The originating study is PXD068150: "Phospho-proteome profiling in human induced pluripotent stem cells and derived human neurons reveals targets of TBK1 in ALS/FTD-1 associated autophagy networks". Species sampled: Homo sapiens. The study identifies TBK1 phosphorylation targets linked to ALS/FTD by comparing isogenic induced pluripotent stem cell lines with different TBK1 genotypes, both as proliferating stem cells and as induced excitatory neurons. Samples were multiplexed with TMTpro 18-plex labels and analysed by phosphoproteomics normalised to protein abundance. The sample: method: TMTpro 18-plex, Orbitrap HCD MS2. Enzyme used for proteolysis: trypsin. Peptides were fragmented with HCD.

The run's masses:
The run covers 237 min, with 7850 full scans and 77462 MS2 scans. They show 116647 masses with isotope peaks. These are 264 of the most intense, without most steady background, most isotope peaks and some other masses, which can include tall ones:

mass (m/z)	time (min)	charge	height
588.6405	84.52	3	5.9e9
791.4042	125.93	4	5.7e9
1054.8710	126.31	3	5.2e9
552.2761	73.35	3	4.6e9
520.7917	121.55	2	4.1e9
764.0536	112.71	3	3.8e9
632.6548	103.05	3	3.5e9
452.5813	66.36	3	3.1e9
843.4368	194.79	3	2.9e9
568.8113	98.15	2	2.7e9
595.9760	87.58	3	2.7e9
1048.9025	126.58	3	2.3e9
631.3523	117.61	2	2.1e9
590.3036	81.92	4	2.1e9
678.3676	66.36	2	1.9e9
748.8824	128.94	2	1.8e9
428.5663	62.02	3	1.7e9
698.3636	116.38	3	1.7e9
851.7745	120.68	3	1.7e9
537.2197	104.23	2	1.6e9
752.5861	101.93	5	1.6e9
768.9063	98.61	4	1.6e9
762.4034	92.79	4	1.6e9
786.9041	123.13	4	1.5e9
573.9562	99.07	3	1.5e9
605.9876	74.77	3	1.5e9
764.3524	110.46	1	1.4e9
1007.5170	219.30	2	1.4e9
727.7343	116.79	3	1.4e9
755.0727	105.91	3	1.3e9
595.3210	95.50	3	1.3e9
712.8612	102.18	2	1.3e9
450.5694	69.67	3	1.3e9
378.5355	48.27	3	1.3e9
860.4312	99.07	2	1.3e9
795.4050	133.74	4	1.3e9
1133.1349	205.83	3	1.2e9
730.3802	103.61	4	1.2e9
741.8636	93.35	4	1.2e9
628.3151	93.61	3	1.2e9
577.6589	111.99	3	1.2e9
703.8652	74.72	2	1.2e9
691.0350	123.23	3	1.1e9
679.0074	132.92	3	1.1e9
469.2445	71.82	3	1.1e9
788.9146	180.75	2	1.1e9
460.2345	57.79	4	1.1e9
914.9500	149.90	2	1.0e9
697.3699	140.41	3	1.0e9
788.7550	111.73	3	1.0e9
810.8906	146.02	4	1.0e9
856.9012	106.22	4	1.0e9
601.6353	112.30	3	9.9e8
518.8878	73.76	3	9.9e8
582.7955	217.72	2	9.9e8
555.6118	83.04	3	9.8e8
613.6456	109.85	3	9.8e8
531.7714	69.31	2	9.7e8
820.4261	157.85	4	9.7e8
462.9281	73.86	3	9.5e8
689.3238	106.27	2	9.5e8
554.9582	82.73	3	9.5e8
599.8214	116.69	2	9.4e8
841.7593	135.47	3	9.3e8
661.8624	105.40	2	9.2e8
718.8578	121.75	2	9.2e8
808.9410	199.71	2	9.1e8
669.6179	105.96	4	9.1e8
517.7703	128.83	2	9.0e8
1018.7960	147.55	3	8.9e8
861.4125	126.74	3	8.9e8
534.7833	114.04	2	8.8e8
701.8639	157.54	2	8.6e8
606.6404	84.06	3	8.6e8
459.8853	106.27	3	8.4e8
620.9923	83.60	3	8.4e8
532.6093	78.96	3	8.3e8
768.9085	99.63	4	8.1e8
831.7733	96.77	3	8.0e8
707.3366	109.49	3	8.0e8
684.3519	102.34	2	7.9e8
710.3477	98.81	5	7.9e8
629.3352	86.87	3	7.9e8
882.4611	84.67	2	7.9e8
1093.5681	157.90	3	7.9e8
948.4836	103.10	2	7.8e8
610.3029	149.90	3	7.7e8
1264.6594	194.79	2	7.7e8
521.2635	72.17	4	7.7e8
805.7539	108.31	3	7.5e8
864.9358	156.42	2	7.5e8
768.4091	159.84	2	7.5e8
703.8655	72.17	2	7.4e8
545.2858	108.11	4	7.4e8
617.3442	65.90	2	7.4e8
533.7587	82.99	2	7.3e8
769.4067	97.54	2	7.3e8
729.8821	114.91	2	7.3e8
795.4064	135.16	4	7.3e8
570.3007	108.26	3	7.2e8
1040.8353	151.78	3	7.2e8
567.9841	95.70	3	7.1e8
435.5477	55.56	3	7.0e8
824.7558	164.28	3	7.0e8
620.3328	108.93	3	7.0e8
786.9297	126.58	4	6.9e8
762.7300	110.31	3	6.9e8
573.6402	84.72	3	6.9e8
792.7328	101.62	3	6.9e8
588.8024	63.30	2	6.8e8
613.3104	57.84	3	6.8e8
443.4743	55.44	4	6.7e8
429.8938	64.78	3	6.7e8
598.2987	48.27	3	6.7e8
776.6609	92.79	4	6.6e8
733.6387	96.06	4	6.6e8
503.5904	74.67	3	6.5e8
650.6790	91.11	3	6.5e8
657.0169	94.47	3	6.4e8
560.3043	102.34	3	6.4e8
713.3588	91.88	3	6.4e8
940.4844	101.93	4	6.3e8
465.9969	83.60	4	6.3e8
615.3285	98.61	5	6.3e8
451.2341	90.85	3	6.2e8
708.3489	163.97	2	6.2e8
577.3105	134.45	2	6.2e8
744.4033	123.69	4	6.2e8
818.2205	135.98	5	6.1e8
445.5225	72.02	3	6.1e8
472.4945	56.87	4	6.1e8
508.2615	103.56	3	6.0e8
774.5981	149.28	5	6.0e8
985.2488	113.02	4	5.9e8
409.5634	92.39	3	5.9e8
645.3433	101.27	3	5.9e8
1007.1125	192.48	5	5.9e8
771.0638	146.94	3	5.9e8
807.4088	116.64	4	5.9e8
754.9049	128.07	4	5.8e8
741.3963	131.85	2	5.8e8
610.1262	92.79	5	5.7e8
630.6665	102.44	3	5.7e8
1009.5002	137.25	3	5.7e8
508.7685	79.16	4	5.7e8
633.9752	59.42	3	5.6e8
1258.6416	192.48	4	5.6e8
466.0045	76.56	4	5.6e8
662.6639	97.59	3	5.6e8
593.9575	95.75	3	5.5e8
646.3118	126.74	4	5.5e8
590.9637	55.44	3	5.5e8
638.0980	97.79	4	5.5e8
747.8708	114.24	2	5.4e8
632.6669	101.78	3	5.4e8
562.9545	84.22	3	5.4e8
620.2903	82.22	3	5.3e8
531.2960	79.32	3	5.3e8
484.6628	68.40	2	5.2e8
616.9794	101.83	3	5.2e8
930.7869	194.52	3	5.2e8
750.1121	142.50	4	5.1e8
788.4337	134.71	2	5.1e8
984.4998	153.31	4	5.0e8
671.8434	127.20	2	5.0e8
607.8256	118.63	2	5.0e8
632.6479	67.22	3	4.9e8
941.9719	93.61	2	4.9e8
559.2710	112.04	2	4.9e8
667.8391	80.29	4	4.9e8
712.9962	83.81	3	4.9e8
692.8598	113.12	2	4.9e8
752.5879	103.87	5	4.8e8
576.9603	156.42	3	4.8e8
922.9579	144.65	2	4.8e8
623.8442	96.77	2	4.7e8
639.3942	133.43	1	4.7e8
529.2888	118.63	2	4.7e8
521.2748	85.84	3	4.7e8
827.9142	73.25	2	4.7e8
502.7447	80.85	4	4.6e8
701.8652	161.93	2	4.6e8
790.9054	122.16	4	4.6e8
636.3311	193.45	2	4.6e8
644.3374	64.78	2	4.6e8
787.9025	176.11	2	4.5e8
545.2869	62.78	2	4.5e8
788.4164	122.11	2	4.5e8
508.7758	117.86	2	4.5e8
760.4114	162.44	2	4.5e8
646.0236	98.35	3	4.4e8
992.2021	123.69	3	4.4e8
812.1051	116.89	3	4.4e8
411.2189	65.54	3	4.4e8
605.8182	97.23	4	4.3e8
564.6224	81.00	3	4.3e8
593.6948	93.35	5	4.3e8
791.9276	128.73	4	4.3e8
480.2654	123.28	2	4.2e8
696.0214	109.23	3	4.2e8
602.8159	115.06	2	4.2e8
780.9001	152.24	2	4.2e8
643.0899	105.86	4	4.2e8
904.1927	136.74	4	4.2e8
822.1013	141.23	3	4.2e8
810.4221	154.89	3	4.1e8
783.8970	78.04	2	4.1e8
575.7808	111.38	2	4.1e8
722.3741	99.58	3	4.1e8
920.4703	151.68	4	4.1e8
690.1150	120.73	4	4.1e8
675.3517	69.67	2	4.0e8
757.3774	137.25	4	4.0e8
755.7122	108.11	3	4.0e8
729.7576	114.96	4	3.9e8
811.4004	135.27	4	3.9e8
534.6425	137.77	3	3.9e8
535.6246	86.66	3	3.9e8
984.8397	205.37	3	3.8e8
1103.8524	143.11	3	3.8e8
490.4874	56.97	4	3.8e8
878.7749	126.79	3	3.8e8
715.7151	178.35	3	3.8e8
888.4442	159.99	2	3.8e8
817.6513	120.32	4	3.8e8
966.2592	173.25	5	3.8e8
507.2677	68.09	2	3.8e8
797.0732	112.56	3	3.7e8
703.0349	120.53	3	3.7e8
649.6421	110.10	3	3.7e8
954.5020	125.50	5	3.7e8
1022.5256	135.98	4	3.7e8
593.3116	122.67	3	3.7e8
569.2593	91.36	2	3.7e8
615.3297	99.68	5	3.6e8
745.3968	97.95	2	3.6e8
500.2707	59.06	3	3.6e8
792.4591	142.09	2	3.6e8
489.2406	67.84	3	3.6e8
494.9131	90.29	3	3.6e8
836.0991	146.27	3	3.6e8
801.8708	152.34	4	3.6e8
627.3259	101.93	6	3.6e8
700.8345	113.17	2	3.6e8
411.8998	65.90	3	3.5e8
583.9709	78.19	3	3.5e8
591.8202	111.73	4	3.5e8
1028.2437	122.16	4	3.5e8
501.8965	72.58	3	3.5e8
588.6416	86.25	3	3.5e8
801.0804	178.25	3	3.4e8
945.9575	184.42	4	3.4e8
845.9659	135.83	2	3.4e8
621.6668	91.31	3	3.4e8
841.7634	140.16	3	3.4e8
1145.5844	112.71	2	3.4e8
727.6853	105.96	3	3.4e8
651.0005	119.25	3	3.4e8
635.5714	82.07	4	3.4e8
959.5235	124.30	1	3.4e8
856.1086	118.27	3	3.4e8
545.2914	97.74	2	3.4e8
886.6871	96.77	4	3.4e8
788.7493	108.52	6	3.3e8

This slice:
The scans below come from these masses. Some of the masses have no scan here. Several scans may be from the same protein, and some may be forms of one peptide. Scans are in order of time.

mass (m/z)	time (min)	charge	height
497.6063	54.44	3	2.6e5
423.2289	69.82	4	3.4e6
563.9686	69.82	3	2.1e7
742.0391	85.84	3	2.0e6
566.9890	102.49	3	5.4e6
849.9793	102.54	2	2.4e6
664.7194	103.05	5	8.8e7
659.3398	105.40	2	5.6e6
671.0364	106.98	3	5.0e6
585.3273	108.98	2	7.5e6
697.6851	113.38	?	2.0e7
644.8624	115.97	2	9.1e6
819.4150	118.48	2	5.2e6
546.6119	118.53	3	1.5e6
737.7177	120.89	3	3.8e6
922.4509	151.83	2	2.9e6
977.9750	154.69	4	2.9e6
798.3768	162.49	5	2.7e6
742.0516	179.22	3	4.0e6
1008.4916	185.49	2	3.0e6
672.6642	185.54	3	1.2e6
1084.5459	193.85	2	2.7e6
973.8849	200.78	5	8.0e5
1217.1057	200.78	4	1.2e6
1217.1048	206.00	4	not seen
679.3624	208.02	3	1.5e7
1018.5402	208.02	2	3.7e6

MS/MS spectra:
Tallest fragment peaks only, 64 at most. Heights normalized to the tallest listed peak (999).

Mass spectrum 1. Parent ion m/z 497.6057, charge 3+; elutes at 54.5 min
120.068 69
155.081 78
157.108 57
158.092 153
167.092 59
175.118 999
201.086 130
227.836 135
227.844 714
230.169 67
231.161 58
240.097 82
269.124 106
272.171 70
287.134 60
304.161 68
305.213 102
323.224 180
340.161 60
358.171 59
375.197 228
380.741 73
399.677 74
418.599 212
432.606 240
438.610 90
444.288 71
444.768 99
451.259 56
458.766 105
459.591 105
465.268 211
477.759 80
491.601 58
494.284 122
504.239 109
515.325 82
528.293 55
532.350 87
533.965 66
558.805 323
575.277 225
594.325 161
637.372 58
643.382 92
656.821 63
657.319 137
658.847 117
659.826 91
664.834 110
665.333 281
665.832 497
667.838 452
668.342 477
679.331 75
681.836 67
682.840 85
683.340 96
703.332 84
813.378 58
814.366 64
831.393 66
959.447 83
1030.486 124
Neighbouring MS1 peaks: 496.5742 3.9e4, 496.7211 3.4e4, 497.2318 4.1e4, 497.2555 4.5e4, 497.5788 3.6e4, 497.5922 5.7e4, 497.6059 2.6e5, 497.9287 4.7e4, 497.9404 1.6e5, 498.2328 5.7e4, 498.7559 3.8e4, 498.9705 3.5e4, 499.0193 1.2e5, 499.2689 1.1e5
Assigned peaks:
175.118	y1
304.161	y2
375.197	y3
504.239	y4
575.277	y5
703.332	y6
831.393	y7
959.447	y8
1030.486	y9
231.161	b1^2
532.350	b2
458.766	b5^2
494.284	b6^2
558.805	b7^2
594.325	b8^2
658.847	b9^2
157.108	y1-H2O
158.092	y1-NH3
287.134	y2-NH3
358.171	y3-NH3
813.378	y7-H2O
814.366	y7-NH3
515.325	b2-NH3
643.382	b3-NH3
491.601	parent-H2O^3
305.213	whole tag
Leading candidate: (+304.21)-RAQQQAEAER (0.99)
Protein: Plectin (PLEC, Q15149)

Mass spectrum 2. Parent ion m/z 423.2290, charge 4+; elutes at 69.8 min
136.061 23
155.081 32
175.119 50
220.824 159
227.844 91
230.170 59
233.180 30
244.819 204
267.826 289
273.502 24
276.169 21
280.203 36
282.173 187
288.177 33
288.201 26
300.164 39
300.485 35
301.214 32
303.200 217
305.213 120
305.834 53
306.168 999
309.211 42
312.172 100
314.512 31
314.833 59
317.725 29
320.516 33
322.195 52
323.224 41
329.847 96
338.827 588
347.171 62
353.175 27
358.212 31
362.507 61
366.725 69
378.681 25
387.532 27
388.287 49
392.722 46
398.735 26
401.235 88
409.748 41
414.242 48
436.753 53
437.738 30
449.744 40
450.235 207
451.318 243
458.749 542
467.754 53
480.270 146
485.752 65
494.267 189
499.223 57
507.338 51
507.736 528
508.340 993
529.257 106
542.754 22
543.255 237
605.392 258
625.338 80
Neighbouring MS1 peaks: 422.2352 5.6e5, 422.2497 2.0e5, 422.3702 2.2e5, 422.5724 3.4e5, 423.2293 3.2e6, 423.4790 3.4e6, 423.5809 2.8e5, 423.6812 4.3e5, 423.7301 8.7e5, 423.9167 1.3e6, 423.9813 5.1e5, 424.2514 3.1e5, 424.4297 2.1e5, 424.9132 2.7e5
Assigned peaks:
451.318	y1
508.340	y2
605.392	y3
303.200	y3^2
309.211	b2^2
366.725	b3^2
244.819	b3^3
300.485	b4^3
507.736	b5^2
338.827	b5^3
543.255	b6^2
362.507	b6^3
358.212	b3-NH3^2
401.235	b4-H3PO4^2
458.749	b5-H3PO4^2
499.223	b5-NH3^2
494.267	b6-H3PO4^2
398.735	parent-H3PO4^4
155.081	int. PG
305.213	whole tag
Leading candidate: (+304.21)-RRDS(+79.97)DAPGK(+304.21) (0.99)
Protein: PHD finger protein 13 (PHF13, Q86YI8)

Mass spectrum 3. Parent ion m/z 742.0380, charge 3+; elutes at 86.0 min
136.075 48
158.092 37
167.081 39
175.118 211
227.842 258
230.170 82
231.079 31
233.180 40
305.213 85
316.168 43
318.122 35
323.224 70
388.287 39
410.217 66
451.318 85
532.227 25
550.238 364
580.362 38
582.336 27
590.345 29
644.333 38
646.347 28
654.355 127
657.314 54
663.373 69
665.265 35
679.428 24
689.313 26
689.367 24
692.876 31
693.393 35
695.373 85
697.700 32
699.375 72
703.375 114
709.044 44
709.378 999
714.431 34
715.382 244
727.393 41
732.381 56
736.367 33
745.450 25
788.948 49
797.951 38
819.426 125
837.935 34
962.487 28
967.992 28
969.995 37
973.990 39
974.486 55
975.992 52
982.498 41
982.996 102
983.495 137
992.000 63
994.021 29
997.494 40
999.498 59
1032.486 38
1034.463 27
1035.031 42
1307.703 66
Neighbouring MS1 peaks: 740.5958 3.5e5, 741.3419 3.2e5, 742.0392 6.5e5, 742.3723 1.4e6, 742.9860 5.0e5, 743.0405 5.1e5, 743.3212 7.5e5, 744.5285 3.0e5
Assigned peaks:
175.118	y1
550.238	y5
665.265	y6
1307.703	y9
654.355	y9^2
663.373	b3
837.935	b9^2
158.092	y1-NH3
318.122	y2-NH3
532.227	y5-H2O
732.381	y11-H3PO4^2
646.347	b3-NH3
819.426	b5-H3PO4
410.217	b5-H3PO4^2
788.948	b9-H3PO4^2
709.378	parent-H3PO4^3
736.367	parent-NH3^3
305.213	whole tag
Leading candidate: (+304.21)-SRDSS(+79.97)PLK(+304.21)DSGAC(+57.02)R (0.85)
Protein: DNA polymerase theta (POLQ, O75417)

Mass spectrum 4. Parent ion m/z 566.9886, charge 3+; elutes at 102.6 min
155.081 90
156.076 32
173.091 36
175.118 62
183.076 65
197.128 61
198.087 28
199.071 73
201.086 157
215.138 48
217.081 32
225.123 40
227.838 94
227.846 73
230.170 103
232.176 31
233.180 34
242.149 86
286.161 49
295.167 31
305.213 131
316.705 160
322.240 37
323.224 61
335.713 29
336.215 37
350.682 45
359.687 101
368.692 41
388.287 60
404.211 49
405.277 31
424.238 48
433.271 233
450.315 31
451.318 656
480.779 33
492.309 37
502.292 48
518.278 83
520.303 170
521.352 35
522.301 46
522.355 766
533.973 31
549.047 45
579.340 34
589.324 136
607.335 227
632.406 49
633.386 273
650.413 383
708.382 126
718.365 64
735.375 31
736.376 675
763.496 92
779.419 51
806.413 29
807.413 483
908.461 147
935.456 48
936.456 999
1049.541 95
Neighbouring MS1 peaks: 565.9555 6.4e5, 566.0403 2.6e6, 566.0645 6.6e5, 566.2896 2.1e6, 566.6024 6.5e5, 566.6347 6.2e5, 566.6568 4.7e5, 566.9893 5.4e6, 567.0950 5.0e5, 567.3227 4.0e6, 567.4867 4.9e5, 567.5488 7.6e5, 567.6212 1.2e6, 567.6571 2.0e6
Assigned peaks:
451.318	y1
522.355	y2
650.413	y3
763.496	y4
433.271	b1
520.303	b2
607.335	b3
736.376	b4
807.413	b5
936.456	b6
1049.541	b7
632.406	y3-H2O
633.386	y3-NH3
502.292	b2-H2O
589.324	b3-H2O
718.365	b4-H2O
405.277	a1
492.309	a2
579.340	a3
708.382	a4
779.419	a5
908.461	a6
173.091	int. EA-CO
183.076	int. EA-H2O
199.071	int. SE-H2O
201.086	int. EA
217.081	int. SE
242.149	int. IQ
305.213	whole tag
Leading candidate: (+304.21)-QSSEAEIQAK(+304.21) (0.99)
Protein: Plectin (PLEC, Q15149)

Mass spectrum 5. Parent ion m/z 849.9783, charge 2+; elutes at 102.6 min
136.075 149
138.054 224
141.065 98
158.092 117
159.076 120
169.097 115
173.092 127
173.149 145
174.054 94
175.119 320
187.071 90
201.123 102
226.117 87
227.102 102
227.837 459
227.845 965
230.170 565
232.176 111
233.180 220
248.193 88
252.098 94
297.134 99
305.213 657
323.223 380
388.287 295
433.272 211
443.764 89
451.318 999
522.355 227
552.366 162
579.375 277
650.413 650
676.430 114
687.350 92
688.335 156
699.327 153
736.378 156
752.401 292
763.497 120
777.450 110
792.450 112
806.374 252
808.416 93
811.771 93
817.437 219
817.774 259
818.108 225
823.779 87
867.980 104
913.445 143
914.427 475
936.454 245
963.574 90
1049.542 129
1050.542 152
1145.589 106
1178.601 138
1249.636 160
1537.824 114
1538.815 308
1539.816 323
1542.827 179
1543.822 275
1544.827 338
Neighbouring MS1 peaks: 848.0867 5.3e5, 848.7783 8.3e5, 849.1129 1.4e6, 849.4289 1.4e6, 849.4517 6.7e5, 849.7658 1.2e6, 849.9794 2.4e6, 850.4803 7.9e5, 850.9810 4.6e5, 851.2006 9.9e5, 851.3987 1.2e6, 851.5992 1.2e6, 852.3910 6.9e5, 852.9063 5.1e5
Same neutral mass as scan 4, in a different charge state and at about the same time. Recurring here: that scan's b1, b4, b6, b7, y1, y2, y3 and y4.
Assigned peaks:
451.318	y1
522.355	y2
650.413	y3
763.497	y4
963.574	y6
433.272	b1
736.378	b4
936.454	b6
1049.542	b7
305.213	whole tag
1050.542	b7+i
Leading candidate: (+304.21)-QSSEAEIQAK(+304.21) (0.99)
Protein: Plectin (PLEC, Q15149)

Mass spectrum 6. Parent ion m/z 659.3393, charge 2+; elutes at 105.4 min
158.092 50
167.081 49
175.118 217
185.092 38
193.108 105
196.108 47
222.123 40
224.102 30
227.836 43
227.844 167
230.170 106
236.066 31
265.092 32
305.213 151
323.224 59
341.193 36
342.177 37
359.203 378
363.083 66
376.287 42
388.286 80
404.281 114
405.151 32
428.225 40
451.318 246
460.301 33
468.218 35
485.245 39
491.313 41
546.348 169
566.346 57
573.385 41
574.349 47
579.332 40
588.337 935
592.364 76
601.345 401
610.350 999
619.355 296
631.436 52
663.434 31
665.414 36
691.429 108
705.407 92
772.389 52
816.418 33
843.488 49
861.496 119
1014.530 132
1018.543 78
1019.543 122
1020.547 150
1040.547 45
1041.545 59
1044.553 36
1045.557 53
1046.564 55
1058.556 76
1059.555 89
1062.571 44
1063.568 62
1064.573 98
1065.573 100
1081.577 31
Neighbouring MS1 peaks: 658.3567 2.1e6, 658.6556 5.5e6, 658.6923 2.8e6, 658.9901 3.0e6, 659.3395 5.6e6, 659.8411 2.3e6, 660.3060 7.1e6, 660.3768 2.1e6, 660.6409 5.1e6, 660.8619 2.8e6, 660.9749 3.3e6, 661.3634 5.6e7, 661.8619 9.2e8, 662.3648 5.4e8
Assigned peaks:
175.118	y1
359.203	y3
404.281	b1
491.313	b2
592.364	b3
691.429	b4
158.092	y1-NH3
341.193	y3-H2O
342.177	y3-NH3
428.225	y4-H3PO4
816.418	y8-H3PO4
574.349	b3-H2O
861.496	b6-H3PO4
376.287	a1
663.434	a4
610.350	parent-H3PO4^2
305.213	whole tag
Leading candidate: (+304.21)-VSTVTS(+79.97)PSR (0.98)
Protein: Protein ELYS (AHCTF1, Q8WYP5)

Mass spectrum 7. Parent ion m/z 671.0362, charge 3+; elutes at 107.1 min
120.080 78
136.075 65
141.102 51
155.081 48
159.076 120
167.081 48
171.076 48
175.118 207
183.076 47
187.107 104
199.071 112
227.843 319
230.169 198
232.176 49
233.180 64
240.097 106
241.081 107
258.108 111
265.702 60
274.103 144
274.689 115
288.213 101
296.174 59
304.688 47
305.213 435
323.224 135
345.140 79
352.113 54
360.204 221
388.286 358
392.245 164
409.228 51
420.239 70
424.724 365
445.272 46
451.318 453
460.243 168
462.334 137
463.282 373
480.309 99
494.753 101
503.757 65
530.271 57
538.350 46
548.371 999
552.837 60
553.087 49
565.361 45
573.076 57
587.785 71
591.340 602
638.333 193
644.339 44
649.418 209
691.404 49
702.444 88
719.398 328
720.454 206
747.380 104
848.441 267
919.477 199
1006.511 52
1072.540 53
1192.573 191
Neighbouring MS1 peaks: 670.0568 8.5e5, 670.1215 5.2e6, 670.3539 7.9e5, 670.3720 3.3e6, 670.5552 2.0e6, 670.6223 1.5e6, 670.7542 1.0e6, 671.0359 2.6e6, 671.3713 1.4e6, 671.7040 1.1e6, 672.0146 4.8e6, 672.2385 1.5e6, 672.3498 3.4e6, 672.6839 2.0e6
Assigned peaks:
451.318	y1
548.371	y2
274.689	y2^2
649.418	y3
720.454	y4
392.245	b1
463.282	b2
591.340	b3
719.398	b4
848.441	b5
919.477	b6
1006.511	b7
1192.573	b9
702.444	y4-H2O
638.333	y10-NH3^2
445.272	b2-H2O
691.404	a4
159.076	int. AS
240.097	int. QE-H2O
258.108	int. QE
274.103	int. SAD
345.140	int. ASAD
305.213	whole tag
Leading candidate: (+304.21)-SAQQEASADVATPK(+304.21) (0.99)
Protein: Protein ELYS (AHCTF1, Q8WYP5)

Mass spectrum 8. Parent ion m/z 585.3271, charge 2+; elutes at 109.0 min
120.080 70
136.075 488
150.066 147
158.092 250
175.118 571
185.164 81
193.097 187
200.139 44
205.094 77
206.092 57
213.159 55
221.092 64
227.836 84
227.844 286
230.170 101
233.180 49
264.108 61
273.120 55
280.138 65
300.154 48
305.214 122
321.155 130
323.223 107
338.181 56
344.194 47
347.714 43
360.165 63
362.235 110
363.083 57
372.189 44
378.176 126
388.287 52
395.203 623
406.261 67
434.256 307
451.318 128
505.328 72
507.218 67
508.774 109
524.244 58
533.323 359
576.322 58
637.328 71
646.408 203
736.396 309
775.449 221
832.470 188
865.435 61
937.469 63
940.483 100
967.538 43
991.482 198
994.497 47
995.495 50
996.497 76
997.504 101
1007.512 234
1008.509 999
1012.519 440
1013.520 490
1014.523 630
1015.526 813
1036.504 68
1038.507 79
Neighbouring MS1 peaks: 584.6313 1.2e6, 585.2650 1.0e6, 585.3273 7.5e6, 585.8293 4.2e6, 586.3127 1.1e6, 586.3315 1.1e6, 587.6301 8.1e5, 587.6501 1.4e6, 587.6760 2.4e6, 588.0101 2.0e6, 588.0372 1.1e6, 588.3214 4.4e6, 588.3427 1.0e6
Assigned peaks:
175.118	y1
338.181	y2
395.203	y3
524.244	y4
637.328	y5
736.396	y6
434.256	b1
533.323	b2
646.408	b3
775.449	b4
832.470	b5
158.092	y1-NH3
321.155	y2-NH3
378.176	y3-NH3
507.218	y4-NH3
406.261	a1
505.328	a2
576.322	parent-H2O^2
300.154	int. IEG
136.075	immonium Y
305.214	whole tag
Leading candidate: (+304.21)-EVIEGYR (0.99)
Protein: Glutamate dehydrogenase 1, mitochondrial (GLUD1, P00367) (or a close relative)

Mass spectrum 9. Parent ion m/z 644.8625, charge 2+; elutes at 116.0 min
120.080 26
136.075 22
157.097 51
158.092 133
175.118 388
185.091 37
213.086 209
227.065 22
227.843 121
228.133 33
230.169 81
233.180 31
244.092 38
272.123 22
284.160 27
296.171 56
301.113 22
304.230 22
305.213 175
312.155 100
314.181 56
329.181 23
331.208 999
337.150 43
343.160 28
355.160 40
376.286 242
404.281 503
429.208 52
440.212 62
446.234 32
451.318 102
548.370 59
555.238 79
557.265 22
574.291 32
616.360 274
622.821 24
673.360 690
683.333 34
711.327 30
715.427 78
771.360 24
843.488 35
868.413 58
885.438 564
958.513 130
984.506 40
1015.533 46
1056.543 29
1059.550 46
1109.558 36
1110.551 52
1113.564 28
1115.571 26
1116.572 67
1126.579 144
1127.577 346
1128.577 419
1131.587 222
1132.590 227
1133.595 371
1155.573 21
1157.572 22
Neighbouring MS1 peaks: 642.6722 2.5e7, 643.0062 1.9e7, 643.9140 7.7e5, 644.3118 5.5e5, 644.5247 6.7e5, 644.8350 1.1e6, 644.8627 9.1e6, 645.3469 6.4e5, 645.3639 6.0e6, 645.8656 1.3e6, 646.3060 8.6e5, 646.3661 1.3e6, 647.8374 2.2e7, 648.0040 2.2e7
Assigned peaks:
175.118	y1
331.208	y3
446.234	y4
574.291	y5
673.360	y6
885.438	y8
404.281	b1
616.360	b3
715.427	b4
843.488	b5
958.513	b6
1015.533	b7
158.092	y1-NH3
314.181	y3-NH3
429.208	y4-NH3
557.265	y5-NH3
771.360	y7-NH3
868.413	y8-NH3
376.286	a1
157.097	int. GV
185.091	int. PD-CO
213.086	int. PD
228.133	int. VQ
244.092	int. QD
272.123	int. DGV
301.113	int. QDG
312.155	int. PDV
343.160	int. DVQ
440.212	int. PDVQ
555.238	int. PDVQD
305.213	whole tag
Leading candidate: (+304.21)-VPDVQDGVR (0.99)
Protein: Plectin (PLEC, Q15149)

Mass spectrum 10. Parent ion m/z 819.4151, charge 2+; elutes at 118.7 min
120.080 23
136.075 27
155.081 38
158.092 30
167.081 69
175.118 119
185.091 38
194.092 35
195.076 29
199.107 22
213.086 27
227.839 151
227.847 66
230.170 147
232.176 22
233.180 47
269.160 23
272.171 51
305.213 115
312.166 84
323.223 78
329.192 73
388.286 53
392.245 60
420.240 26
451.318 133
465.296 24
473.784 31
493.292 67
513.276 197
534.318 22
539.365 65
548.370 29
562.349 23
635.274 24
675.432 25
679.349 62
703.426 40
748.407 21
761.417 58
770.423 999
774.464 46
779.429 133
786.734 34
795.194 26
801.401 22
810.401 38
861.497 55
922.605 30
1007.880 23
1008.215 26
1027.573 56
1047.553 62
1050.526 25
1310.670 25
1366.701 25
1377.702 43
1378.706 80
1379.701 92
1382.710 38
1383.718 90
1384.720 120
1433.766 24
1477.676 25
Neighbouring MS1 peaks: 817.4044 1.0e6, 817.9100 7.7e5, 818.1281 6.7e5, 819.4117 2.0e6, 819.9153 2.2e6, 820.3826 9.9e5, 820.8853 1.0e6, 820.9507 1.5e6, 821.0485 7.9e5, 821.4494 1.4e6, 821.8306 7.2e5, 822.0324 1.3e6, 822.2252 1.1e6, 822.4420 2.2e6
Assigned peaks:
175.118	y1
329.192	y3
513.276	y5
392.245	b1
493.292	b2
703.426	b4
774.464	b5
861.497	b6
158.092	y1-NH3
312.166	y3-NH3
679.349	y7-H3PO4
1047.553	y11-H3PO4
1027.573	b8-H3PO4
465.296	a2
562.349	a3
675.432	a4
770.423	parent-H3PO4^2
810.401	parent-H2O^2
155.081	int. PG
167.081	int. SP-H2O
185.091	int. SP
199.107	int. TP
305.213	whole tag
Leading candidate: (+304.21)-STPLASPS(+79.97)PSPGR (0.98)
Protein: Protein ELYS (AHCTF1, Q8WYP5)

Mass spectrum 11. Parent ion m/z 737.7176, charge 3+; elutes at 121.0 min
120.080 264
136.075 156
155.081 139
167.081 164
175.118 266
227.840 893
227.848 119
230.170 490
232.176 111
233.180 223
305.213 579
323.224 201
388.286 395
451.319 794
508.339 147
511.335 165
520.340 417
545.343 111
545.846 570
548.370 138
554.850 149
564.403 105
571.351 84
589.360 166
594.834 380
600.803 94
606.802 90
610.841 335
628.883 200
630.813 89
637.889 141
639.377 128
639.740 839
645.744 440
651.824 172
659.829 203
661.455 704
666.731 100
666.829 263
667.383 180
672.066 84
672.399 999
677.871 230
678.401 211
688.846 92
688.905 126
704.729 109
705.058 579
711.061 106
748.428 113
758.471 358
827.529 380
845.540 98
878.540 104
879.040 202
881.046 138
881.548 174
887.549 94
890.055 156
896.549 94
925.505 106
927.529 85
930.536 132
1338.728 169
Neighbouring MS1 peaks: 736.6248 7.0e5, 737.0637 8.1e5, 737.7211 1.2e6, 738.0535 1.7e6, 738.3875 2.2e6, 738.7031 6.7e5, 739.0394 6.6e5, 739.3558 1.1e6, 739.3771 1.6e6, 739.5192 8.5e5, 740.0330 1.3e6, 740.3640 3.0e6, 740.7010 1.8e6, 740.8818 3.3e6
Assigned peaks: no ion series assigned
Leading candidate: unknown

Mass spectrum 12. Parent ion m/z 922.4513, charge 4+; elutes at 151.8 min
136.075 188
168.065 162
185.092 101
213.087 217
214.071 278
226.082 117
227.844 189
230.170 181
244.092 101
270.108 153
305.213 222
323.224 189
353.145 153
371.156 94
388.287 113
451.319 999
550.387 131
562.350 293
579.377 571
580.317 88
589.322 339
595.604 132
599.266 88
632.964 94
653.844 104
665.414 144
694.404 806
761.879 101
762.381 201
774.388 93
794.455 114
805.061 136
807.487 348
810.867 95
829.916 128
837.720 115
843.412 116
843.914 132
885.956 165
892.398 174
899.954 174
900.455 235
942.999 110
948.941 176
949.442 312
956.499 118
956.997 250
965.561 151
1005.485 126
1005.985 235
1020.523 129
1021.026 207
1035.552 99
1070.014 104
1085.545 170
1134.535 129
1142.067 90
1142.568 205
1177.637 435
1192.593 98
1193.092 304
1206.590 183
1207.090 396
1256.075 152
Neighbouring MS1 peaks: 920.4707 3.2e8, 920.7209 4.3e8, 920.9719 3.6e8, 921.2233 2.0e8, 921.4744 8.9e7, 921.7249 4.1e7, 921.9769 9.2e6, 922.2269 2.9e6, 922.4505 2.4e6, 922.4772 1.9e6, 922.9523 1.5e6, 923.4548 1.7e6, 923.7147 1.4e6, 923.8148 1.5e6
Assigned peaks:
451.319	y1
579.377	y2
694.404	y3
807.487	y4
965.561	y6
1177.637	y8
589.322	y8^2
653.844	y9^2
1142.067	y17^2
810.867	b10^2
892.398	b11^2
948.941	b12^2
632.964	b12^3
1005.485	b13^2
562.350	y2-NH3
580.317	y8-H2O^2
1035.552	b6-H3PO4
761.879	b10-H3PO4^2
843.412	b11-H3PO4^2
899.954	b12-H3PO4^2
956.499	b13-H3PO4^2
1020.523	b14-H3PO4^2
1206.590	b17-H3PO4^2
185.092	int. PD-CO
213.087	int. PD
226.082	int. EN-H2O
244.092	int. EN
270.108	int. PDG
371.156	int. PDGT
599.266	int. PDGTLD
136.075	immonium Y
305.213	whole tag
843.914	b11-H3PO4^2+i
900.455	b12-H3PO4^2+i
949.442	b12^2+i
956.997	b13-H3PO4^2+i
1005.985	b13^2+i
1021.026	b14-H3PO4^2+i
1142.568	y17^2+i
1207.090	b17-H3PO4^2+i
Leading candidate: (+304.21)-NRS(+79.97)YIDRDSEYLLQENEPDGTLDQK(+304.21) (0.50) / (+304.21)-NRSYIDRDS(+79.97)EYLLQENEPDGTLDQK(+304.21) (0.50)
Protein: ATP-dependent DNA/RNA helicase DHX36 (DHX36, Q9H2U1)

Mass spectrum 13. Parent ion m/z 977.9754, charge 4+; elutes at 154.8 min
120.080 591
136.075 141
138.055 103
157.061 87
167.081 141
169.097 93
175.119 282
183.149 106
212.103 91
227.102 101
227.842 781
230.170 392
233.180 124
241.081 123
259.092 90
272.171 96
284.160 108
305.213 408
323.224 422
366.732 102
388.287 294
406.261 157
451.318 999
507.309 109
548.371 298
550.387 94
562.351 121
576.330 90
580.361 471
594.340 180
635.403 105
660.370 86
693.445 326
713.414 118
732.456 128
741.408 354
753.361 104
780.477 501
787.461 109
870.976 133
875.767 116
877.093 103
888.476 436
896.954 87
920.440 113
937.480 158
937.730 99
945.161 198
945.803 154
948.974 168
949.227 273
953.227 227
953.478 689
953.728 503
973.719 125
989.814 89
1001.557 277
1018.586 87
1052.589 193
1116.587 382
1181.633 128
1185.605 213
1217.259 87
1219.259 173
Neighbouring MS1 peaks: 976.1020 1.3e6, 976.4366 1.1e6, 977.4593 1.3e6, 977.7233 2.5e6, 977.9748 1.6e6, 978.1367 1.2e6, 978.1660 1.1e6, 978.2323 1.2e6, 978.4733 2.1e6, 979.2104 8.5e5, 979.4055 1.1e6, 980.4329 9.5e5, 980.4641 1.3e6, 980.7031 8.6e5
Assigned peaks:
451.318	y1
580.361	y2
693.445	y3
780.477	y4
1052.589	y7
1181.633	y8
875.767	y17^3
406.261	b1
507.309	b2
594.340	b3
741.408	b4
888.476	b5
1001.557	b6
1116.587	b7
562.351	y2-H2O
576.330	b3-H2O
1185.605	b8-H3PO4
713.414	a4
953.227	parent-H3PO4^4
227.102	int. PE
120.080	immonium F
305.213	whole tag
953.478	parent-H3PO4^4+i
953.728	parent-H3PO4^4+2i
Leading candidate: (+304.21)-TTSFFLN(+0.98)S(+79.97)PEK(+304.21)EHQEM(+15.99)DEGSQSLEK(+304.21) with an M+1 precursor (0.90)
Protein: Protein ELYS (AHCTF1, Q8WYP5)

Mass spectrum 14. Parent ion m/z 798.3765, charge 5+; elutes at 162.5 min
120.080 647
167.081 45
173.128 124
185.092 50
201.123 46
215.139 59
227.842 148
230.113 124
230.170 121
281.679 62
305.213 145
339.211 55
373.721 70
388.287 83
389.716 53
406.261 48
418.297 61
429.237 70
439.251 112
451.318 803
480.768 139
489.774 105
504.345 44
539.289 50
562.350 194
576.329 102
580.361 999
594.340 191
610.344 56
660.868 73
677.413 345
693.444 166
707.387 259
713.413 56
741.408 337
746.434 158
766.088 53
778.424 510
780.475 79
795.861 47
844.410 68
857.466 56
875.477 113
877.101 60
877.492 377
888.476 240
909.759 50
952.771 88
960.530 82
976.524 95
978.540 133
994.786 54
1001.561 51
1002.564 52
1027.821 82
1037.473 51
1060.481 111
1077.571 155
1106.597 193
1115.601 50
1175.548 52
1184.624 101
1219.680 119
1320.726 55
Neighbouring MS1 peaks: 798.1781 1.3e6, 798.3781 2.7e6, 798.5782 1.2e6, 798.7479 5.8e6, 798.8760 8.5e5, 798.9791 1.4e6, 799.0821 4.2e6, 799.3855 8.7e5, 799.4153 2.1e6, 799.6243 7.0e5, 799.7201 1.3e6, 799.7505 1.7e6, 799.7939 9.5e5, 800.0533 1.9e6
Assigned peaks:
451.318	y1
580.361	y2
693.444	y3
780.475	y4
406.261	b1
594.340	b3
741.408	b4
888.476	b5
1001.561	b6
1115.601	b7
562.350	y2-H2O
281.679	y2-H2O^2
576.329	b3-H2O
1184.624	b8-H3PO4
713.413	a4
173.128	int. SL-CO
201.123	int. SL
120.080	immonium F
305.213	whole tag
1002.564	b6+i
Leading candidate: (+304.21)-TTSFFLNS(+79.97)PEK(+304.21)EHQEM(+15.99)DEGS(+79.97)QSLEK(+304.21) with an M+1 precursor (0.65) / (+304.21)-TTSFFLNS(+79.97)PEK(+304.21)EHQEM(+15.99)DEGS(+79.97)Q(+0.98)SLEK(+304.21) (0.15)
Protein: Protein ELYS (AHCTF1, Q8WYP5), if the peptide is right

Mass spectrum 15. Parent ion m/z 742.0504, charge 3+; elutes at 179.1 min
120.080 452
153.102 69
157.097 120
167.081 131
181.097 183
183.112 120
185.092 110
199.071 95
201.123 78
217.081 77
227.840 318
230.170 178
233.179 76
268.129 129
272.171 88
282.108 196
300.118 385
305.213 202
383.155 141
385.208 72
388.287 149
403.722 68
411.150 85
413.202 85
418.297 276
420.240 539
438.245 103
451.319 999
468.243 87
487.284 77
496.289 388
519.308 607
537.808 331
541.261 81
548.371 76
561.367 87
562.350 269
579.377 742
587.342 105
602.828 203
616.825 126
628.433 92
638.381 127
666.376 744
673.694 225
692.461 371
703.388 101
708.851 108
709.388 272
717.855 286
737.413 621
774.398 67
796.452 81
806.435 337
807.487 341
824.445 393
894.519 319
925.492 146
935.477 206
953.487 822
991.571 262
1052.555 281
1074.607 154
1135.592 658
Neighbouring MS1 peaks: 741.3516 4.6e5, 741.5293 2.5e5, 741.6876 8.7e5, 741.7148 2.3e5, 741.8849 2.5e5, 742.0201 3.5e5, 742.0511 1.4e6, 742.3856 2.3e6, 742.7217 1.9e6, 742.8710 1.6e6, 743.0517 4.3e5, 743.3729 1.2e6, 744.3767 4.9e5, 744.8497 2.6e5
Assigned peaks:
451.319	y1
579.377	y2
692.461	y3
807.487	y4
894.519	y5
991.571	y6
496.289	y6^2
420.240	b1
519.308	b2
666.376	b3
737.413	b4
824.445	b5
953.487	b6
1052.555	b7
561.367	y2-H2O
562.350	y2-NH3
487.284	y6-H2O^2
1074.607	y7-H3PO4
537.808	y7-H3PO4^2
587.342	y8-H3PO4^2
806.435	b5-H2O
935.477	b6-H2O
1135.592	b8-H3PO4
638.381	a3
796.452	a5
925.492	a6
709.388	parent-H3PO4^3
157.097	int. PS-CO
167.081	int. PS-H2O
185.092	int. PS
199.071	int. SE-H2O
217.081	int. SE
282.108	int. PSD-H2O
300.118	int. PSD
413.202	int. PSDL
541.261	int. PSDLQ
120.080	immonium F
305.213	whole tag
Leading candidate: (+304.21)-DVFASEVT(+79.97)PSDLQK(+304.21) (0.99)
Protein: Protein ELYS (AHCTF1, Q8WYP5)

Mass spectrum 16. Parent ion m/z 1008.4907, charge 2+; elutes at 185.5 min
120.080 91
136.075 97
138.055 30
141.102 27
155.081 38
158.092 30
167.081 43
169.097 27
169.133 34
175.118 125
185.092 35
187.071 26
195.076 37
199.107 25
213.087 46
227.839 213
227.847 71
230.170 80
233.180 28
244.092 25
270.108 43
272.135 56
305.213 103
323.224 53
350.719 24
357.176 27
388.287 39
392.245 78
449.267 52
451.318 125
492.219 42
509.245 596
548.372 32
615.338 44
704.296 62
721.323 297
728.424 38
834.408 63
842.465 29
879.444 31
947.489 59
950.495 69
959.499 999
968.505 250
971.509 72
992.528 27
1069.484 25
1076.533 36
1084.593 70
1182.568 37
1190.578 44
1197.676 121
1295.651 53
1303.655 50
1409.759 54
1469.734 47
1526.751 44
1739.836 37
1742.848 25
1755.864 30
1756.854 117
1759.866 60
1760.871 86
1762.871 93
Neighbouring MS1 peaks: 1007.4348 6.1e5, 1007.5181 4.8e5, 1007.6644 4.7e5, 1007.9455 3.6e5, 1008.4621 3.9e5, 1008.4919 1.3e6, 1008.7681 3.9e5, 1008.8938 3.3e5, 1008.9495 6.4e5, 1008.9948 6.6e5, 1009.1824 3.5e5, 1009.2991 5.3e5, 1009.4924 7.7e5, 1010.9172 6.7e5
Assigned peaks:
175.118	y1
509.245	y4
721.323	y6
834.408	y7
947.489	y8
1076.533	y9
1190.578	y10
1303.655	y11
392.245	b1
449.267	b2
1069.484	b7
1182.568	b8
1295.651	b9
158.092	y1-NH3
272.135	y2-NH3
492.219	y4-NH3
704.296	y6-NH3
1469.734	y13-H3PO4
1526.751	y14-H3PO4
615.338	b4-H3PO4
728.424	b5-H3PO4
842.465	b6-H3PO4
971.509	b7-H3PO4
1084.593	b8-H3PO4
1197.676	b9-H3PO4
1409.759	b11-H3PO4
959.499	parent-H3PO4^2
155.081	int. GP
185.092	int. PD-CO
213.087	int. PD
244.092	int. NE
270.108	int. PDG
357.176	int. LNE
136.075	immonium Y
305.213	whole tag
Leading candidate: (+304.21)-SGPS(+79.97)LNELIPDGYNR (0.99)
Protein: Protein ELYS (AHCTF1, Q8WYP5)

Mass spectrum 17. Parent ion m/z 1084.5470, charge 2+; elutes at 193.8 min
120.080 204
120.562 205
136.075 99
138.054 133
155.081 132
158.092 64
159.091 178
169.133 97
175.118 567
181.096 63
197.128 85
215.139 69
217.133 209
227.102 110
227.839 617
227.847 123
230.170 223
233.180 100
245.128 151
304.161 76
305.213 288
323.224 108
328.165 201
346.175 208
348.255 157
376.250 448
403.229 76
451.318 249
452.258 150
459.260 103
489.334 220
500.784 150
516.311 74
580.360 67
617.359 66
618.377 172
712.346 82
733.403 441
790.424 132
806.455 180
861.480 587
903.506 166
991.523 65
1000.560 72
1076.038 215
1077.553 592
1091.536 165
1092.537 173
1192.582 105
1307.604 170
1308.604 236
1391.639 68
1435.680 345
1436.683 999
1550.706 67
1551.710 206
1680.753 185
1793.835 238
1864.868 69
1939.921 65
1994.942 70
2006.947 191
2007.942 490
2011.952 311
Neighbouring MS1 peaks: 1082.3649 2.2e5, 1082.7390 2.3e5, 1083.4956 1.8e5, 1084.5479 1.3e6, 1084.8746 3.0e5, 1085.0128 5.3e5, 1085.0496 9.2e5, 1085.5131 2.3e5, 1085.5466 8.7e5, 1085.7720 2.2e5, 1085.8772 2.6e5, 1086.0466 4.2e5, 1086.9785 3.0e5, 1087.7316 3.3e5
Assigned peaks:
451.318	y1
580.360	y2
1091.536	y6
1307.604	y8
1436.683	y9
376.250	b1
861.480	b5
1077.553	b7
348.255	a1
1076.038	parent-NH3^2
305.213	whole tag
1092.537	y6+i
1308.604	y8+i
Leading candidate: (+304.21)-ARAEEESRSTS(+79.97)EK(+304.21) (0.35) / (+304.21)-ARAEEESRS(+79.97)TSEK(+304.21) (0.30) / (+304.21)-ARAEEES(+79.97)RSTSEK(+304.21) (0.20) / (+304.21)-ARAEEESRST(+79.97)SEK(+304.21) (0.10)
Protein: Plectin (PLEC, Q15149)

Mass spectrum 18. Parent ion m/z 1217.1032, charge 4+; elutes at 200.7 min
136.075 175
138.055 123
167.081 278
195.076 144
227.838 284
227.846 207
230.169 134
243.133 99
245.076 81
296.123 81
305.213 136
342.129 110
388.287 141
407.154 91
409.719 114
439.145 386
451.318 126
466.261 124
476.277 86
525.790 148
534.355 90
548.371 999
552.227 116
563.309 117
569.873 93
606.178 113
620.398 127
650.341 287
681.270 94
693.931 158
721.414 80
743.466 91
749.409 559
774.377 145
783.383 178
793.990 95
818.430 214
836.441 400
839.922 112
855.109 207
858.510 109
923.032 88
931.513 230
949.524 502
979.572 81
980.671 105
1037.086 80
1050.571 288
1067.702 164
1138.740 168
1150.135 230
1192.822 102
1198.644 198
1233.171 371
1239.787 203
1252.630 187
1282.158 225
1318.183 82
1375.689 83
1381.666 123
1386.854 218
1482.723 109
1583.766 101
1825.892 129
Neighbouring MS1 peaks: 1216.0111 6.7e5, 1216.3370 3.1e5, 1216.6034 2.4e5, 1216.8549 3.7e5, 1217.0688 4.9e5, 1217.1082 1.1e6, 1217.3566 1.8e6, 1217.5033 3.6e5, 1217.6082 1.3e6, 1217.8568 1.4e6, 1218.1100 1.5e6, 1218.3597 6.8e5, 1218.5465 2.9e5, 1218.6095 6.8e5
Assigned peaks:
451.318	y1
548.371	y2
980.671	y3
1067.702	y4
534.355	y4^2
1138.740	y5
569.873	y5^2
1239.787	y6
620.398	y6^2
1386.854	y7
693.931	y7^2
743.466	y8^2
793.990	y9^2
858.510	y10^2
923.032	y11^2
979.572	y12^2
1037.086	y13^2
1150.135	y15^2
1282.158	y17^2
855.109	y17^3
476.277	b2
563.309	b3
650.341	b4
749.409	b5
836.441	b6
949.524	b7
1050.571	b8
1252.630	b10
1381.666	b11
1482.723	b12
1583.766	b13
1825.892	b15
1233.171	y17-H3PO4^2
818.430	b6-H2O
931.513	b7-H2O
721.414	a5
243.133	int. LE
245.076	int. DE
342.129	int. PED
407.154	int. YQD
606.178	int. PS(+79.97)PED
136.075	immonium Y
305.213	whole tag
Leading candidate: (+304.21)-GNSSVSITSDETTLEYQDAPS(+79.97)PEDLEETVFTASK(+304.21)PK(+304.21) (0.98)
Protein: Protein ELYS (AHCTF1, Q8WYP5)

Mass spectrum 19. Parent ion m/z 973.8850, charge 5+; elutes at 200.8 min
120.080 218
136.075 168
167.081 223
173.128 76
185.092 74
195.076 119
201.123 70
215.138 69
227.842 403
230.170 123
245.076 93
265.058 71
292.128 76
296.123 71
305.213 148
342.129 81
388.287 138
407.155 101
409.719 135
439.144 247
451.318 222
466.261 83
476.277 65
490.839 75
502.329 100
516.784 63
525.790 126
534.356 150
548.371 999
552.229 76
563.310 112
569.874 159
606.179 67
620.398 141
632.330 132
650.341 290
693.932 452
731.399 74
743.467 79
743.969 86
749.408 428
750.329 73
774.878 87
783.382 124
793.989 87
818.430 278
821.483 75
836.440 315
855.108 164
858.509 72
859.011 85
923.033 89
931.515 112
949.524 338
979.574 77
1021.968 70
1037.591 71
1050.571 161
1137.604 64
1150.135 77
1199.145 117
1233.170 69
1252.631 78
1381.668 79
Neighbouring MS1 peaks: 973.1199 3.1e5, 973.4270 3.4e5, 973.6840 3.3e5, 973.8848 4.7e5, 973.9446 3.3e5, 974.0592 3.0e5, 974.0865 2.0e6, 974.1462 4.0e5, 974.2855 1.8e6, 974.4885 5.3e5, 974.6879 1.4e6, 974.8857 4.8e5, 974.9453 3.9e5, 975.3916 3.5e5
The same neutral mass as scan 18, in a different charge state and at about the same time. The peaks in common include that scan's y7^2, y8^2, y9^2, y10^2, y11^2, y12^2, y15^2 and y17^3.
Assigned peaks:
451.318	y1
548.371	y2
490.839	y3^2
534.356	y4^2
569.874	y5^2
620.398	y6^2
693.932	y7^2
743.467	y8^2
793.989	y9^2
858.509	y10^2
923.033	y11^2
979.574	y12^2
1150.135	y15^2
855.108	y17^3
476.277	b2
563.310	b3
650.341	b4
749.408	b5
836.440	b6
949.524	b7
1050.571	b8
1137.604	b9
1252.631	b10
1381.668	b11
1233.170	y17-H3PO4^2
632.330	b4-H2O
731.399	b5-H2O
818.430	b6-H2O
931.515	b7-H2O
173.128	int. SI-CO
201.123	int. SI
215.138	int. IT
245.076	int. DE
265.058	int. PS(+79.97)
292.128	int. YQ
342.129	int. PED
407.155	int. YQD
606.179	int. PS(+79.97)PED
120.080	immonium F
136.075	immonium Y
305.213	whole tag
743.969	y8^2+i
859.011	y10^2+i
Leading candidate: (+304.21)-GNSSVSITSDETTLEYQDAPS(+79.97)PEDLEETVFTASK(+304.21)PK(+304.21) (0.75) / (+304.21)-GNSSVSITSDETT(+79.97)LEYQDAPSPEDLEETVFTASK(+304.21)PK(+304.21) (0.10) / (+304.21)-GNSSVSITSDET(+79.97)TLEYQDAPSPEDLEETVFTASK(+304.21)PK(+304.21) (0.10)
Protein: Protein ELYS (AHCTF1, Q8WYP5)

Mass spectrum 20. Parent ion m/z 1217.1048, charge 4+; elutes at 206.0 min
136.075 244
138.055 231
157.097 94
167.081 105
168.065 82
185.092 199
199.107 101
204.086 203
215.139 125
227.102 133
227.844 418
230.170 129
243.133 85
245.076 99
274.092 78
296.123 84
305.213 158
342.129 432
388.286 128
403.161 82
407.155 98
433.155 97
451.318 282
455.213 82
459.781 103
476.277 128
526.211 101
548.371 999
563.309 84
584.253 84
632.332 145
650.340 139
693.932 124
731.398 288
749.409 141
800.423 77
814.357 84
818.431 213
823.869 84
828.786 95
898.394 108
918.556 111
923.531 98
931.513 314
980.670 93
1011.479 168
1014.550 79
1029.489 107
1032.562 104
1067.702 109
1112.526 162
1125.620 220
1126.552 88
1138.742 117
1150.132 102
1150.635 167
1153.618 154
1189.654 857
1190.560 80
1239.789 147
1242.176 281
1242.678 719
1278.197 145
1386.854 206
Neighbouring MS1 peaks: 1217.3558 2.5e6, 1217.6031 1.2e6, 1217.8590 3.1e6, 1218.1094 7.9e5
Same precursor as scan 18, but 5 min later. A modification may sit on another residue here, which would move the fragments between the two sites. Shared peaks include scan 18's y2, y3, y4, y5, y6, y7, y7^2 and y15^2.
Assigned peaks:
451.318	y1
548.371	y2
980.670	y3
1067.702	y4
1138.742	y5
1239.789	y6
1386.854	y7
693.932	y7^2
1150.132	y15^2
1242.176	y17^2
476.277	b2
563.309	b3
650.340	b4
749.409	b5
1029.489	b7
632.332	b4-H2O
731.398	b5-H2O
818.431	b6-H3PO4
898.394	b6-H2O
931.513	b7-H3PO4
1011.479	b7-H2O
1032.562	b8-H3PO4
1112.526	b8-H2O
157.097	int. PS-CO
167.081	int. PS-H2O
185.092	int. PS
199.107	int. PE-CO
215.139	int. IT
227.102	int. PE
243.133	int. LE
245.076	int. DE
342.129	int. PED
407.155	int. YQD
433.155	int. TSDE
455.213	int. PEDL
526.211	int. PSPED
584.253	int. PEDLE
136.075	immonium Y
305.213	whole tag
1150.635	y15^2+i
1242.678	y17^2+i
Leading candidate: (+304.21)-GNSSVS(+79.97)ITSDETTLEYQDAPSPEDLEETVFTASK(+304.21)PK(+304.21) (0.85) / (+304.21)-GNSS(+79.97)VSITSDETTLEYQDAPSPEDLEETVFTASK(+304.21)PK(+304.21) (0.05)
Protein: Protein ELYS (AHCTF1, Q8WYP5)

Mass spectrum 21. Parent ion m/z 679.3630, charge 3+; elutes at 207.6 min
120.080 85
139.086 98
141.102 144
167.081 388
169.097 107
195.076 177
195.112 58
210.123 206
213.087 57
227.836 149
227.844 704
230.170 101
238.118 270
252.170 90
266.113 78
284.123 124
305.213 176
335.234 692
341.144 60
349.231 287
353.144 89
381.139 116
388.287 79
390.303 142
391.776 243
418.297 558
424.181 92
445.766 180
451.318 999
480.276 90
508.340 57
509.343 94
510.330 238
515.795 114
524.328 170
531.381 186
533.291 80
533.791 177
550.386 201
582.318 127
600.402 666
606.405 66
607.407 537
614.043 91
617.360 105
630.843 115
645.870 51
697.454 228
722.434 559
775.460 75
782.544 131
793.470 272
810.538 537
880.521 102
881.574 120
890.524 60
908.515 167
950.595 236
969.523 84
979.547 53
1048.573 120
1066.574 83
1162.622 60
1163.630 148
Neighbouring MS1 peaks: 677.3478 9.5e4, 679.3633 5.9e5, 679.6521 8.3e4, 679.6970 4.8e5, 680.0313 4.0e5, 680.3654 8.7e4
Assigned peaks:
451.318	y1
550.386	y2
607.407	y3
722.434	y4
793.470	y5
890.524	y6
445.766	y6^2
418.297	b1
531.381	b2
908.515	b5
979.547	b6
775.460	y5-H2O
480.276	y7-H3PO4^2
515.795	y8-H3PO4^2
600.402	b3-H3PO4
697.454	b4-H3PO4
810.538	b5-H3PO4
881.574	b6-H3PO4
1048.573	b7-H3PO4
390.303	a1
880.521	a5
141.102	int. PA-CO
169.097	int. PA
284.123	int. PAD
341.144	int. PADG
305.213	whole tag
Leading candidate: (+304.21)-LIS(+79.97)PLAS(+79.97)PADGVK(+304.21) (0.99)
Protein: Protein ELYS (AHCTF1, Q8WYP5)

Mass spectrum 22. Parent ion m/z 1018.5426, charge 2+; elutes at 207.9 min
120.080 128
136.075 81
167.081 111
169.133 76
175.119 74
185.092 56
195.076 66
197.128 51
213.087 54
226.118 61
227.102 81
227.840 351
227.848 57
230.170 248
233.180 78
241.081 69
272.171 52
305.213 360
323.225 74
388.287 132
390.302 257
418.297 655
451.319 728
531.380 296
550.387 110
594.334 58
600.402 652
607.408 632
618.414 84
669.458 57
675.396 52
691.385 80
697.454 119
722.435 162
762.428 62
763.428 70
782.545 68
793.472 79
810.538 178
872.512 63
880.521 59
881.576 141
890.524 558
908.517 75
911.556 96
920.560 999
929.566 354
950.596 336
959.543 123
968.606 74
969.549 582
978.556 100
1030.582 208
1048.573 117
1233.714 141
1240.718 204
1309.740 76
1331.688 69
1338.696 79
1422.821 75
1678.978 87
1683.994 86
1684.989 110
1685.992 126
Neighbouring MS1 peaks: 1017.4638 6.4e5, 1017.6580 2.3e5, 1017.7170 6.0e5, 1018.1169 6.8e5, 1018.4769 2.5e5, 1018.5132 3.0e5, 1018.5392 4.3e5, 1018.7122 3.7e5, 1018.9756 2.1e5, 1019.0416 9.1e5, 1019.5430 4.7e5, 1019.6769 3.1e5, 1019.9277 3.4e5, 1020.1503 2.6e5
Same neutral mass as scan 21, in a different charge state and at about the same time. Recurring here: that scan's b2, b5, y1, y2, y3, y4, y5 and y6.
Assigned peaks:
451.319	y1
550.387	y2
607.408	y3
722.435	y4
793.472	y5
890.524	y6
1338.696	y10
418.297	b1
531.380	b2
908.517	b5
872.512	y6-H2O
959.543	y7-H3PO4
1030.582	y8-H3PO4
1240.718	y10-H3PO4
600.402	b3-H3PO4
697.454	b4-H3PO4
810.538	b5-H3PO4
881.576	b6-H3PO4
1048.573	b7-H3PO4
1331.688	b10-H3PO4
390.302	a1
880.521	a5
969.549	parent-H3PO4^2
305.213	whole tag
Leading candidate: (+304.21)-LIS(+79.97)PLAS(+79.97)PADGVK(+304.21) (0.99)
Protein: Protein ELYS (AHCTF1, Q8WYP5)

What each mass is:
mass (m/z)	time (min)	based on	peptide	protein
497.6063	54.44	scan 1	(+304.21)-RAQQQAEAER	PLEC
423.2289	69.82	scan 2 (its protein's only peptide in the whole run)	(+304.21)-RRDS(+79.97)DAPGK(+304.21)	PHF13 (rests on one peptide)
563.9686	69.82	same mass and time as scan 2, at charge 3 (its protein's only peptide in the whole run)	(+304.21)-RRDS(+79.97)DAPGK(+304.21)	PHF13 (rests on one peptide)
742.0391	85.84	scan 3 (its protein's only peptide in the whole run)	(+304.21)-SRDSS(+79.97)PLK(+304.21)DSGAC(+57.02)R	POLQ (rests on one peptide)
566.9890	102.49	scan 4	(+304.21)-QSSEAEIQAK(+304.21)	PLEC
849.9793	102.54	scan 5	(+304.21)-QSSEAEIQAK(+304.21)	PLEC
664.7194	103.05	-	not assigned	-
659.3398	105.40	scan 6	(+304.21)-VSTVTS(+79.97)PSR	AHCTF1
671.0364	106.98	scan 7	(+304.21)-SAQQEASADVATPK(+304.21)	AHCTF1
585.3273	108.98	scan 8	(+304.21)-EVIEGYR	GLUD1 (or a close relative)
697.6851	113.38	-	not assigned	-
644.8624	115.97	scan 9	(+304.21)-VPDVQDGVR	PLEC
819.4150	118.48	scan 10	(+304.21)-STPLASPS(+79.97)PSPGR	AHCTF1
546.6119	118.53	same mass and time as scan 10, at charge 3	(+304.21)-STPLASPS(+79.97)PSPGR	AHCTF1
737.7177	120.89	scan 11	not assigned	-
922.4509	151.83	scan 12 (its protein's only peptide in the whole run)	(+304.21)-NRS(+79.97)YIDRDSEYLLQENEPDGTLDQK(+304.21) (site uncertain)	DHX36 (rests on one peptide)
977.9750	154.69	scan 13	(+304.21)-TTSFFLN(+0.98)S(+79.97)PEK(+304.21)EHQEM(+15.99)DEGSQSLEK(+304.21) with an M+1 precursor	AHCTF1
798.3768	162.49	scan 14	(+304.21)-TTSFFLNS(+79.97)PEK(+304.21)EHQEM(+15.99)DEGS(+79.97)QSLEK(+304.21) with an M+1 precursor (uncertain)	AHCTF1, if the peptide is right
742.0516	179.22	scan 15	(+304.21)-DVFASEVT(+79.97)PSDLQK(+304.21)	AHCTF1
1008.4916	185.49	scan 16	(+304.21)-SGPS(+79.97)LNELIPDGYNR	AHCTF1
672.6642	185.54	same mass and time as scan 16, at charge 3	(+304.21)-SGPS(+79.97)LNELIPDGYNR	AHCTF1
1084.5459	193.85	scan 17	(+304.21)-ARAEEESRSTS(+79.97)EK(+304.21) (site uncertain)	PLEC
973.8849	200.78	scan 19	(+304.21)-GNSSVSITSDETTLEYQDAPS(+79.97)PEDLEETVFTASK(+304.21)PK(+304.21) (site uncertain)	AHCTF1
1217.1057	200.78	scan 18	(+304.21)-GNSSVSITSDETTLEYQDAPS(+79.97)PEDLEETVFTASK(+304.21)PK(+304.21)	AHCTF1
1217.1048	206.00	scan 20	(+304.21)-GNSSVS(+79.97)ITSDETTLEYQDAPSPEDLEETVFTASK(+304.21)PK(+304.21) (site uncertain)	AHCTF1
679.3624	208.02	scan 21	(+304.21)-LIS(+79.97)PLAS(+79.97)PADGVK(+304.21)	AHCTF1
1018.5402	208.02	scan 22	(+304.21)-LIS(+79.97)PLAS(+79.97)PADGVK(+304.21)	AHCTF1

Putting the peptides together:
- Scans 1, 4, 5, 9 and 17: 4 peptides of Plectin (PLEC, Q15149). These scans cover residues 402-410, 1564-1573, 1750-1759 and 1909-1921 of its 4684 residues.
- Scans 6, 7, 10, 13, 15, 16, 18, 19, 20, 21 and 22: 8 peptides of Protein ELYS (AHCTF1, Q8WYP5). These scans cover residues 506-520, 1209-1221, 1276-1300, 1306-1341, 1362-1375, 1753-1766, 1893-1901 and 2220-2232 of its 2266 residues. Scan 14 may belong here too.